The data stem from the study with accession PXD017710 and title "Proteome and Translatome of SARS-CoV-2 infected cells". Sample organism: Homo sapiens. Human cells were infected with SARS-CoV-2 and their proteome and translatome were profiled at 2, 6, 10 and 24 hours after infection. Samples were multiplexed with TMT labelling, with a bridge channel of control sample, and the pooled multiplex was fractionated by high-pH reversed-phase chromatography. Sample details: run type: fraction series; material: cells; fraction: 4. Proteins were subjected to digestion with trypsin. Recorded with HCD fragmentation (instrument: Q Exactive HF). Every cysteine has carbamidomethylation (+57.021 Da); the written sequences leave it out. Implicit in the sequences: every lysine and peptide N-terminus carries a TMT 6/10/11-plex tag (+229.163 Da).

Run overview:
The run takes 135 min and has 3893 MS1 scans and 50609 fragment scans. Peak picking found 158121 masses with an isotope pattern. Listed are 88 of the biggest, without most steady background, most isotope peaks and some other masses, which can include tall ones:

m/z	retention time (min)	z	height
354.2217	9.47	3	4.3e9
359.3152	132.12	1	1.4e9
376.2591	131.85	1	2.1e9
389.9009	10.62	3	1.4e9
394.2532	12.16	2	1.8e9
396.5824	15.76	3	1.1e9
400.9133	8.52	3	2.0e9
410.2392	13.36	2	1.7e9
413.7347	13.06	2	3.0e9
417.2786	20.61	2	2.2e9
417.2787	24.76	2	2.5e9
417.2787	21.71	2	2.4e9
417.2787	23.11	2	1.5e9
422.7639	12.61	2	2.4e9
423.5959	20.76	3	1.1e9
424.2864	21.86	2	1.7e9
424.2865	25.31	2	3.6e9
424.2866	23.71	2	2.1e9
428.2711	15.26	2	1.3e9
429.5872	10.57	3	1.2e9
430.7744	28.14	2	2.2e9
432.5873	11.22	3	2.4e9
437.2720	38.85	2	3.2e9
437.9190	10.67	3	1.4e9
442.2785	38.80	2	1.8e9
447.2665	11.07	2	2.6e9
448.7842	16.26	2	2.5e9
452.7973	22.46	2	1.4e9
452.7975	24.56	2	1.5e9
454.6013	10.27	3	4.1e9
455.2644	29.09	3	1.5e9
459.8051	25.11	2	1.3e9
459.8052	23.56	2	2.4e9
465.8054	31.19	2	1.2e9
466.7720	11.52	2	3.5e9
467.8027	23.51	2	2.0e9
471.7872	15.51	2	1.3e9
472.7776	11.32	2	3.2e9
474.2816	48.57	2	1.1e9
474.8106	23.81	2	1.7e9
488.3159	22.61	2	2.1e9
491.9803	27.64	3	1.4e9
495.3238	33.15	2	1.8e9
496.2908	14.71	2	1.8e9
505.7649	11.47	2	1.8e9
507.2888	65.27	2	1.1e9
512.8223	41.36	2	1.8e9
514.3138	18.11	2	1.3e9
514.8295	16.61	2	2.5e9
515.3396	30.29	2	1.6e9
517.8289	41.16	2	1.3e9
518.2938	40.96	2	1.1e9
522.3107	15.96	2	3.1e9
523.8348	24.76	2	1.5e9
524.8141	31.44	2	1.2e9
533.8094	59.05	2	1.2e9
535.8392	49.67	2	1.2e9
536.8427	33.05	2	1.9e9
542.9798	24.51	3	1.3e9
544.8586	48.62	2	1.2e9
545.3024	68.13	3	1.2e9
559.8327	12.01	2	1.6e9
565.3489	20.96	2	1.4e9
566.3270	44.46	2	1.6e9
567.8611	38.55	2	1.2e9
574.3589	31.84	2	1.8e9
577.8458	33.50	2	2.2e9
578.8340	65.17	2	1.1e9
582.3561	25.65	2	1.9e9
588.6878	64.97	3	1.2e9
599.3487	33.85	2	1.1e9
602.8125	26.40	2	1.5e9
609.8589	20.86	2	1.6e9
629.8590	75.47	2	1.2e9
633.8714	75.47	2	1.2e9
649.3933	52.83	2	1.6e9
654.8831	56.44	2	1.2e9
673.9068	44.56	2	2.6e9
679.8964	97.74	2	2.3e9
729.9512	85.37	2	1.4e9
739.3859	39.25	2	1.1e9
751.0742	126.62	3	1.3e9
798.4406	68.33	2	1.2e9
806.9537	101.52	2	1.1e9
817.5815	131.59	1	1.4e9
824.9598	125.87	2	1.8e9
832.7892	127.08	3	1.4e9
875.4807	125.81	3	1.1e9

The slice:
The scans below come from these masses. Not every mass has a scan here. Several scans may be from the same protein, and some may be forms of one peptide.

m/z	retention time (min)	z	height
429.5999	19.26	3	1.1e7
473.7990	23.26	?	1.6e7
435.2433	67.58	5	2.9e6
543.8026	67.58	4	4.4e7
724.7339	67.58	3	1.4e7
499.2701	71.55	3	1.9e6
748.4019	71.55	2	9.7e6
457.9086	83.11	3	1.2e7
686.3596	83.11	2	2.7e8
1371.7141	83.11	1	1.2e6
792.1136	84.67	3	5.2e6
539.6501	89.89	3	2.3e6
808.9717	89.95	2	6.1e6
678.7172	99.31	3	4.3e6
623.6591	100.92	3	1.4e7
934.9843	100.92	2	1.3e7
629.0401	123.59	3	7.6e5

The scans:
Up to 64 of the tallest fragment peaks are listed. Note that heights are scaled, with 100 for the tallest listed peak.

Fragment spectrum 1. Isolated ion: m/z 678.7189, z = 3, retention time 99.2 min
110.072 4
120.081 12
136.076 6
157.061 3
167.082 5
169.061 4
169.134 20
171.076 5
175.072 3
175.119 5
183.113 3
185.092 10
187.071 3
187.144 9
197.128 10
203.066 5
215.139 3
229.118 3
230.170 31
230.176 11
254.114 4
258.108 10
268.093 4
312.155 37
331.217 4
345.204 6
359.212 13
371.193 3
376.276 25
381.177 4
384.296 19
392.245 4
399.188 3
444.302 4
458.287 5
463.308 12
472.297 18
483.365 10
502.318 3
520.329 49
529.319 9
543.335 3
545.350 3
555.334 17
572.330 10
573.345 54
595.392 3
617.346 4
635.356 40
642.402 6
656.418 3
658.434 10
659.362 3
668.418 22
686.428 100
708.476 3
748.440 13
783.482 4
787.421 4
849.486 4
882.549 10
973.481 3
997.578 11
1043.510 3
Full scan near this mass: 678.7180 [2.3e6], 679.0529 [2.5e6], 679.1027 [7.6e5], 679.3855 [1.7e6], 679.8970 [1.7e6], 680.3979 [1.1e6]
Peak identities: 376.276 y1; 463.308 y2; 520.329 y3; 635.356 y4; 748.440 y5; 849.486 y6; 359.212 b1; 472.297 b2; 573.345 b3; 686.428 b4; 783.482 b5; 882.549 b6; 997.578 b7; 502.318 y3-H2O; 617.346 y4-H2O; 555.334 b3-H2O; 668.418 b4-H2O; 331.217 a1; 444.302 a2; 545.350 a3; 658.434 a4; 169.134 int. PV-CO; 175.072 int. DS-CO; 187.144 int. LT-CO; 197.128 int. PV; 203.066 int. DS; 215.139 int. LT; 229.118 int. LD; 312.155 int. PVD; 399.188 int. PVDS; 230.170 tag ion
Ranking: {"ELTLPVDSTTLDGSK": "99%"}

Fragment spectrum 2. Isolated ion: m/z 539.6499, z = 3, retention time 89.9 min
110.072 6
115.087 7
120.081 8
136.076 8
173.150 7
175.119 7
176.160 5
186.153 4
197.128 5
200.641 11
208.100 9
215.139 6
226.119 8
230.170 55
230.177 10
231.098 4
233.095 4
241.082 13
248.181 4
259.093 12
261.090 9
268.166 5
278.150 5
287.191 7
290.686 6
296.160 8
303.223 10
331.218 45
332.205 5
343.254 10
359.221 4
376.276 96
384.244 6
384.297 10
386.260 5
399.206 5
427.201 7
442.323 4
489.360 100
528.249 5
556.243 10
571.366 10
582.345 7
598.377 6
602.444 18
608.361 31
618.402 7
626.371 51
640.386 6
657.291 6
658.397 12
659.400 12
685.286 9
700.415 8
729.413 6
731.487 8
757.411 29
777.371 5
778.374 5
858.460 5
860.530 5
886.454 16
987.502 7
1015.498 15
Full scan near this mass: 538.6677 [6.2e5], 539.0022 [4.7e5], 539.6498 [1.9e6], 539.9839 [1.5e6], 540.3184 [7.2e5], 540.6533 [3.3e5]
Peak identities: 376.276 y1; 489.360 y2; 602.444 y3; 731.487 y4; 860.530 y5; 331.218 b1; 626.371 b4; 757.411 b5; 886.454 b6; 1015.498 b7; 608.361 b4-H2O; 303.223 a1; 598.377 a4; 729.413 a5; 858.460 a6; 987.502 a7; 231.098 int. EE-CO; 233.095 int. TM; 241.082 int. EE-H2O; 259.093 int. EE; 261.090 int. ME; 278.150 int. PPT-H2O; 296.160 int. PPT; 427.201 int. PPTM; 556.243 int. PPTME; 685.286 int. PPTMEE; 230.170 tag ion
Ranking: {"TPPTMEEILK": "99%"}

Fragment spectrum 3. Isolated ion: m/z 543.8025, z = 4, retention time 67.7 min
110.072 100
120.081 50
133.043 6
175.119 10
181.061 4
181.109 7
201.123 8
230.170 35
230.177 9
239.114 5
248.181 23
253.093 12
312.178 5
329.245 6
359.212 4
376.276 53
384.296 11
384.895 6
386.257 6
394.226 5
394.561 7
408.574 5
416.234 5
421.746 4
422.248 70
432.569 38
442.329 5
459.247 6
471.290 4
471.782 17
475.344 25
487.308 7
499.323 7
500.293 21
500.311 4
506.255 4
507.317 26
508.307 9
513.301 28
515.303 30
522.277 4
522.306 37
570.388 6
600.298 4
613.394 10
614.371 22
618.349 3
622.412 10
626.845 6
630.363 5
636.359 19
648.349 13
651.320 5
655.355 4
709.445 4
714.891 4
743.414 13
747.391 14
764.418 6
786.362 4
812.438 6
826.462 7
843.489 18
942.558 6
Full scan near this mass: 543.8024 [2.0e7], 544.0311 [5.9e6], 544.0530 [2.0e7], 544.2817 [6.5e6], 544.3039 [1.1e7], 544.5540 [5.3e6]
Peak identities: 376.276 y1; 507.317 y2; 636.359 y3; 764.418 y4; 843.489 b6; 422.248 b6²⁺; 942.558 b7; 471.782 b7²⁺; 522.306 b8²⁺; 394.226 b9³⁺; 648.349 b10²⁺; 432.569 b10³⁺; 618.349 y3-H2O; 747.391 y4-NH3; 826.462 b6-NH3; 513.301 b8-H2O²⁺; 201.123 int. VT; 239.114 int. TH; 253.093 int. HD; 110.072 imm(H); 230.170 tag ion; 394.561 b9³⁺ iso1
Ranking: {"LRGTADVTHDLQEMK": "99%"}

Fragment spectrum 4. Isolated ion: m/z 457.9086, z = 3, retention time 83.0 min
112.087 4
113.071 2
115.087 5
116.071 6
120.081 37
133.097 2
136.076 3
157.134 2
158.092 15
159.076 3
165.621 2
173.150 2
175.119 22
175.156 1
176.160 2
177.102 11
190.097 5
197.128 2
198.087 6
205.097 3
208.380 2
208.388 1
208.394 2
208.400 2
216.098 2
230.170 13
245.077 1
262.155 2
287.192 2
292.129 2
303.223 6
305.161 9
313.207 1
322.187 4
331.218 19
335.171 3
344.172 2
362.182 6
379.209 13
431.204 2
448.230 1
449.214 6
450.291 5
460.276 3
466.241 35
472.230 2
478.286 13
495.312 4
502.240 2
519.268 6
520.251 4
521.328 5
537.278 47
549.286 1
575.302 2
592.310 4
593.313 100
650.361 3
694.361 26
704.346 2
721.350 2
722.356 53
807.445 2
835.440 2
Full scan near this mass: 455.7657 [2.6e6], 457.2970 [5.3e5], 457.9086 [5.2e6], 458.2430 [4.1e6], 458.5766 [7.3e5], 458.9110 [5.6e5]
Peak identities: 175.119 y1; 322.187 y2; 379.209 y3; 466.241 y4; 537.278 y5; 650.361 y6; 331.218 b1; 478.286 b2; 593.313 b3; 722.356 b4; 835.440 b5; 158.092 y1-NH3; 305.161 y2-NH3; 362.182 y3-NH3; 448.230 y4-H2O; 449.214 y4-NH3; 519.268 y5-H2O; 520.251 y5-NH3; 460.276 b2-H2O; 575.302 b3-H2O; 704.346 b4-H2O; 303.223 a1; 450.291 a2; 694.361 a4; 807.445 a5; 159.076 int. AS; 177.102 int. GF-CO; 198.087 int. ASG-H2O; 205.097 int. GF; 216.098 int. ASG; 245.077 int. DE; 292.129 int. SGF; 112.087 imm(R-NH3); 120.081 imm(F); 230.170 tag ion
Ranking: {"TFDEIASGFR": "99%"}

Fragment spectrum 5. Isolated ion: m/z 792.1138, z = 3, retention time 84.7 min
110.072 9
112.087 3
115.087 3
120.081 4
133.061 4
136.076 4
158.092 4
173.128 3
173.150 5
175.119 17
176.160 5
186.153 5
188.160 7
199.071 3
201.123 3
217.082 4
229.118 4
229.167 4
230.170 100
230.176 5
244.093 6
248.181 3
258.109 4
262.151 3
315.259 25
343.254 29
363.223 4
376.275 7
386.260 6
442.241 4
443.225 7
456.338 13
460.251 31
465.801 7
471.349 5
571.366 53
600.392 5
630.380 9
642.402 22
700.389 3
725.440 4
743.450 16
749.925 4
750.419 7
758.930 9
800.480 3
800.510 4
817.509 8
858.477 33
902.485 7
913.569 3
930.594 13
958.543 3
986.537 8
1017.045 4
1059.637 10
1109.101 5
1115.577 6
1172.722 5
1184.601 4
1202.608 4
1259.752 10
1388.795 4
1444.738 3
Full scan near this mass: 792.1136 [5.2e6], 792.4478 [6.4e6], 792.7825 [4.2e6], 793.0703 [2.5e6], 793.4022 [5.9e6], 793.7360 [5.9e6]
Peak identities: 175.119 y1; 262.151 y2; 460.251 y4; 817.509 y5; 930.594 y6; 465.801 y6²⁺; 1059.637 y7; 1172.722 y8; 1259.752 y9; 630.380 y9²⁺; 1388.795 y10; 758.930 y11²⁺; 902.485 y14²⁺; 343.254 b1; 456.338 b2; 571.366 b3; 642.402 b4; 743.450 b5; 858.477 b6; 986.537 b7; 1115.577 b8; 1202.608 b9; 1444.738 b11; 158.092 y1-NH3; 442.241 y4-H2O; 443.225 y4-NH3; 800.480 y5-NH3; 913.569 y6-NH3; 749.925 y11-H2O²⁺; 750.419 y11-NH3²⁺; 725.440 b5-H2O; 1184.601 b9-H2O; 315.259 a1; 958.543 a7; 173.128 int. SL-CO; 199.071 int. TD-H2O; 201.123 int. SL; 217.082 int. TD; 229.118 int. LD; 244.093 int. DQ; 258.109 int. QE; 471.349 int. LK; 600.392 int. ELK; 112.087 imm(R-NH3); 230.170 tag ion
Ranking: {"ILDATDQESLELKPTSR": "99%"}

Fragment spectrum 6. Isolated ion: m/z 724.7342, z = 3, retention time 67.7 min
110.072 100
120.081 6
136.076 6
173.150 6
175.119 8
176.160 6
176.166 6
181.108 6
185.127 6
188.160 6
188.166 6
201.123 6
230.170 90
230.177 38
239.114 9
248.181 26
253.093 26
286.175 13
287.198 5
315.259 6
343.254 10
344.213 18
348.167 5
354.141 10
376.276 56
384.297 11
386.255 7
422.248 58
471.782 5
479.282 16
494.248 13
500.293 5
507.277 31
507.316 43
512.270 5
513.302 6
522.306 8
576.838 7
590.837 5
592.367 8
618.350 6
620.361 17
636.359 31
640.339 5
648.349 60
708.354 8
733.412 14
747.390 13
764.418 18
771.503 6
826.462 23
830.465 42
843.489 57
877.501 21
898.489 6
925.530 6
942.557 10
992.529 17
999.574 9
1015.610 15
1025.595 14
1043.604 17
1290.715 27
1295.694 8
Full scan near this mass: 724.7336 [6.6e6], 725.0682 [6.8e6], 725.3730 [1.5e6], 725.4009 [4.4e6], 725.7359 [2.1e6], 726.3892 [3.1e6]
Same neutral mass as scan 3, at another charge and at about the same time. Recurring here: that scan's b7, b7²⁺, b8²⁺, b10²⁺, y1, y2, y3 and y4.
Peak identities: 376.276 y1; 507.316 y2; 636.359 y3; 764.418 y4; 877.501 y5; 992.529 y6; 343.254 b1; 843.489 b6; 422.248 b6²⁺; 942.557 b7; 471.782 b7²⁺; 1043.604 b8; 522.306 b8²⁺; 590.837 b9²⁺; 1295.694 b10; 648.349 b10²⁺; 618.350 y3-H2O; 747.390 y4-NH3; 826.462 b6-NH3; 925.530 b7-NH3; 1025.595 b8-H2O; 513.302 b8-H2O²⁺; 315.259 a1; 1015.610 a8; 201.123 int. VT; 239.114 int. TH; 253.093 int. HD; 354.141 int. THD; 110.072 imm(H); 230.170 tag ion
Ranking: {"LRGTADVTHDLQEMK": "99%"}

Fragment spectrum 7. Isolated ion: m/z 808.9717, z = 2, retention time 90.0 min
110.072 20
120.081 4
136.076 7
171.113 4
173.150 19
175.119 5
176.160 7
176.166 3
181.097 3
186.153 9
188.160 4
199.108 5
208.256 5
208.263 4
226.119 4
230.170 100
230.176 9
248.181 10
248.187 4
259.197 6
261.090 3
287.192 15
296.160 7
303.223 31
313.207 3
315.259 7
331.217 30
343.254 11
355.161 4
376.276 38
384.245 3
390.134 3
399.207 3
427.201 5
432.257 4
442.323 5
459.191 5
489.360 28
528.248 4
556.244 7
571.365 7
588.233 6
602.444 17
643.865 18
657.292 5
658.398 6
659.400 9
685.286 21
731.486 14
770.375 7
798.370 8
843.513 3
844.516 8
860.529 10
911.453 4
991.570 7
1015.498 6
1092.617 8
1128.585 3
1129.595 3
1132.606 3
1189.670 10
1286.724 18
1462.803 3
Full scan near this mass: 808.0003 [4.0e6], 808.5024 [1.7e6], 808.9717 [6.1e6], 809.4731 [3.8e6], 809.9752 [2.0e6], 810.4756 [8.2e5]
The same neutral mass as scan 2, at another charge and at about the same time. Shared peaks include scan 2's b1, b7, y1, y2, y3, y4 and y5.
Peak identities: 376.276 y1; 489.360 y2; 602.444 y3; 731.486 y4; 860.529 y5; 991.570 y6; 1092.617 y7; 1189.670 y8; 1286.724 y9; 643.865 y9²⁺; 331.217 b1; 1015.498 b7; 1128.585 b8; 303.223 a1; 296.160 int. PPT; 390.134 int. MEE; 427.201 int. PPTM; 459.191 int. PTME; 556.244 int. PPTME; 588.233 int. PTMEE; 685.286 int. PPTMEE; 230.170 tag ion; 1129.595 b8 iso1
Ranking: {"TPPTMEEILK": "99%"}

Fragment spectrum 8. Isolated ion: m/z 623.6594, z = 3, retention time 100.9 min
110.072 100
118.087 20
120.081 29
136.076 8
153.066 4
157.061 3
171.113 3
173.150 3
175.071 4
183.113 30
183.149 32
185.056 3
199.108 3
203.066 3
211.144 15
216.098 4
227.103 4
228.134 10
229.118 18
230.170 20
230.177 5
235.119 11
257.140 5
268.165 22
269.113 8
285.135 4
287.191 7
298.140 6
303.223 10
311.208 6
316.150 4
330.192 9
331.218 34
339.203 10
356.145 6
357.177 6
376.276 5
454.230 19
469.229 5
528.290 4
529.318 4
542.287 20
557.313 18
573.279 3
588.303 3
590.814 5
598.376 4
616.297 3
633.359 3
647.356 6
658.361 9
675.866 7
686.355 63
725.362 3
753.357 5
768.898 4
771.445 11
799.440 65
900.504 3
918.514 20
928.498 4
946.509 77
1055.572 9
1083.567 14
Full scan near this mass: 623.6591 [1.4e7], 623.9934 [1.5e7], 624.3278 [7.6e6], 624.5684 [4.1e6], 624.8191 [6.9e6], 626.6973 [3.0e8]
Peak identities: 118.087 y1; 331.218 b1; 557.313 b3; 686.355 b4; 799.440 b5; 946.509 b6; 1083.567 b7; 542.287 b7²⁺; 590.814 b8²⁺; 647.356 b9²⁺; 675.866 b10²⁺; 768.898 b12²⁺; 228.134 y2-H2O; 229.118 y2-NH3; 316.150 y3-NH3; 928.498 b6-H2O; 303.223 a1; 529.318 a3; 658.361 a4; 771.445 a5; 918.514 a6; 1055.572 a7; 171.113 int. LG; 175.071 int. DS-CO; 183.149 int. PL-CO; 185.056 int. DS-H2O; 199.108 int. PE-CO; 203.066 int. DS; 211.144 int. PL; 216.098 int. SQ; 227.103 int. PE; 235.119 int. HP; 257.140 int. FH-CO; 268.165 int. PLG; 285.135 int. FH; 339.203 int. PLGA; 356.145 int. PEE; 357.177 int. LGAD; 454.230 int. PLGAD; 469.229 int. PEEL; 616.297 int. PEELF; 753.357 int. PEELFH; 110.072 imm(H); 120.081 imm(F); 230.170 tag ion
Ranking: {"TPEELFHPLGADSQV": "99%"}

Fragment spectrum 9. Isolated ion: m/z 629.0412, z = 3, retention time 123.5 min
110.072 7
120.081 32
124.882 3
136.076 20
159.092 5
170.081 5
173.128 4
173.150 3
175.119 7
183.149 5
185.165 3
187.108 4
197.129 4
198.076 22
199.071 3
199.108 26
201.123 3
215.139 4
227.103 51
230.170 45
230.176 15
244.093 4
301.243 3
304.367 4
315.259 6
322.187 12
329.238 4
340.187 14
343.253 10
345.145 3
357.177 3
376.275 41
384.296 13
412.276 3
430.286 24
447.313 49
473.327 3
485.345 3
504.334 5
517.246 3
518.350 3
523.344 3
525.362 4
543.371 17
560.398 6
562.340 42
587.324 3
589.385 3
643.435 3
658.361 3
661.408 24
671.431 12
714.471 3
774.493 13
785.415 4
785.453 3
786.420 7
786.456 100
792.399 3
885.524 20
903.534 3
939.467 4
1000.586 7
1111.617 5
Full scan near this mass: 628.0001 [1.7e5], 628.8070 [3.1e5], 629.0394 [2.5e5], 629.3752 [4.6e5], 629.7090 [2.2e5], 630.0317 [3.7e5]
Peak identities: 376.275 y1; 447.313 y2; 562.340 y3; 661.408 y4; 774.493 y5; 903.534 y6; 1000.586 y7; 343.253 b1; 430.286 b2; 543.371 b3; 671.431 b4; 786.456 b5; 885.524 b6; 1111.617 b8; 412.276 b2-H2O; 525.362 b3-H2O; 315.259 a1; 643.435 a4; 173.128 int. SL-CO; 197.129 int. VP; 199.108 int. PE-CO; 201.123 int. SL; 227.103 int. PE; 244.093 int. QD; 340.187 int. PEL; 357.177 int. LQD; 230.170 tag ion
Ranking: {"LSLQDVPELVDAK": "99%"}

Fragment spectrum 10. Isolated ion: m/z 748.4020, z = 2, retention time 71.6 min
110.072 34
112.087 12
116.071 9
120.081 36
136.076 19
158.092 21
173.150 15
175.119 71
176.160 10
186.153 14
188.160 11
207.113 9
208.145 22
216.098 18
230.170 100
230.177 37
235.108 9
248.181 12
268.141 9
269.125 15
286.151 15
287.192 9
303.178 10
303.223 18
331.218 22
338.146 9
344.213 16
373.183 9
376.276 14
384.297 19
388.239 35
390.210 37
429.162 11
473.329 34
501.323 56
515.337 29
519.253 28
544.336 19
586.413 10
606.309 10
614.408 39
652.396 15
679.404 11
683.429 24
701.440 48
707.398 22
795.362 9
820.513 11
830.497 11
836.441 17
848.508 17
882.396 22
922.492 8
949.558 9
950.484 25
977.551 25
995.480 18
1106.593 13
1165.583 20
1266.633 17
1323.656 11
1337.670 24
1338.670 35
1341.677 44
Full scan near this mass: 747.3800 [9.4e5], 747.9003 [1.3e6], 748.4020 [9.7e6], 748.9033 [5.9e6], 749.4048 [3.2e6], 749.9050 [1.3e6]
Peak identities: 175.119 y1; 303.178 y2; 390.210 y3; 519.253 y4; 795.362 y6; 882.396 y7; 995.480 y8; 1165.583 y10; 331.218 b1; 388.239 b2; 501.323 b3; 614.408 b4; 701.440 b5; 848.508 b6; 977.551 b7; 1106.593 b8; 158.092 y1-NH3; 286.151 y2-NH3; 373.183 y3-NH3; 683.429 b5-H2O; 830.497 b6-H2O; 303.223 a1; 473.329 a3; 586.413 a4; 820.513 a6; 949.558 a7; 207.113 int. SF-CO; 216.098 int. SQ; 235.108 int. SF; 112.087 imm(R-NH3); 120.081 imm(F); 230.170 tag ion
Ranking: {"TGLLSFEESQR": "99%"}

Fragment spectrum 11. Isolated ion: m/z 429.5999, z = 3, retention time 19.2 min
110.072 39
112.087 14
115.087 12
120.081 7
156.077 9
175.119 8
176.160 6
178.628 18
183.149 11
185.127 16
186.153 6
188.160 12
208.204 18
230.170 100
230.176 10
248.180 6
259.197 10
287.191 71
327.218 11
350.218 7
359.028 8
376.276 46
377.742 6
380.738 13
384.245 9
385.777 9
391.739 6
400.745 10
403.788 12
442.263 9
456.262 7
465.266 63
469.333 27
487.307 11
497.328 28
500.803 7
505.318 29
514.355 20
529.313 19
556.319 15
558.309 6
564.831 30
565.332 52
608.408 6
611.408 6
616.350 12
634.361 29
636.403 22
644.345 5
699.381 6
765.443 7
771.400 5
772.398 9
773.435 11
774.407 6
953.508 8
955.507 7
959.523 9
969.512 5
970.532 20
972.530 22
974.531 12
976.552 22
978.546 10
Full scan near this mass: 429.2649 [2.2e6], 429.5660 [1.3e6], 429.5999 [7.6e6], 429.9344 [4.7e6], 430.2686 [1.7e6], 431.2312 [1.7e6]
Peak identities: 376.276 y1; 505.318 y2; 634.361 y3; 500.803 y6²⁺; 287.191 b1; 384.245 b2; 497.328 b3; 327.218 b4²⁺; 391.739 b5²⁺; 456.262 b6²⁺; 487.307 y2-H2O; 616.350 y3-H2O; 773.435 y4-NH3; 636.403 b4-NH3; 765.443 b5-NH3; 259.197 a1; 469.333 a3; 112.087 imm(R-NH3); 230.170 tag ion
Ranking: {"GPLREEK": "99%"}

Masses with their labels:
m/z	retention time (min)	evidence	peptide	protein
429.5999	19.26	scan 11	GPLREEK	KIAA0319L
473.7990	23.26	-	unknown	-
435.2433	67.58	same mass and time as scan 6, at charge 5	LRGTADVTHDLQEMK	SLC2A1
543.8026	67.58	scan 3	LRGTADVTHDLQEMK	SLC2A1
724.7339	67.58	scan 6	LRGTADVTHDLQEMK	SLC2A1
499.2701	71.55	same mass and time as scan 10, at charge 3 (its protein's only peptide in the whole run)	TGLLSFEESQR	LSG1 (rests on one peptide)
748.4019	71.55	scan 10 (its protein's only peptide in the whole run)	TGLLSFEESQR	LSG1 (rests on one peptide)
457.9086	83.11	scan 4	TFDEIASGFR	SLC2A1
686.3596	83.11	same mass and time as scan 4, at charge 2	TFDEIASGFR	SLC2A1
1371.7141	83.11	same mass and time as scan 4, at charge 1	TFDEIASGFR	SLC2A1
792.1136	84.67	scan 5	ILDATDQESLELKPTSR	KIAA0319L
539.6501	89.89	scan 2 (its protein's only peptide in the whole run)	TPPTMEEILK	NDUFAF2 (rests on one peptide)
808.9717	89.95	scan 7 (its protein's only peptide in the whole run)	TPPTMEEILK	NDUFAF2 (rests on one peptide)
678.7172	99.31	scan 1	ELTLPVDSTTLDGSK	KIAA0319L
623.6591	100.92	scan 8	TPEELFHPLGADSQV	SLC2A1
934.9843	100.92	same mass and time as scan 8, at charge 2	TPEELFHPLGADSQV	SLC2A1
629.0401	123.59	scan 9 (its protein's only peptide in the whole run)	LSLQDVPELVDAK	RFLNB (rests on one peptide)

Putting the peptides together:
- Scans 1, 5 and 11: 3 peptides of Dyslexia-associated protein KIAA0319-like protein (KIAA0319L, Q8IZA0). These scans cover residues 449-455, 608-622 and 970-986 of its 1049 residues.
- Scans 3, 4, 6 and 8: 3 peptides of Solute carrier family 2, facilitated glucose transporter member 1 (SLC2A1, P11166). These scans cover residues 231-245, 459-468 and 478-492 of its 492 residues.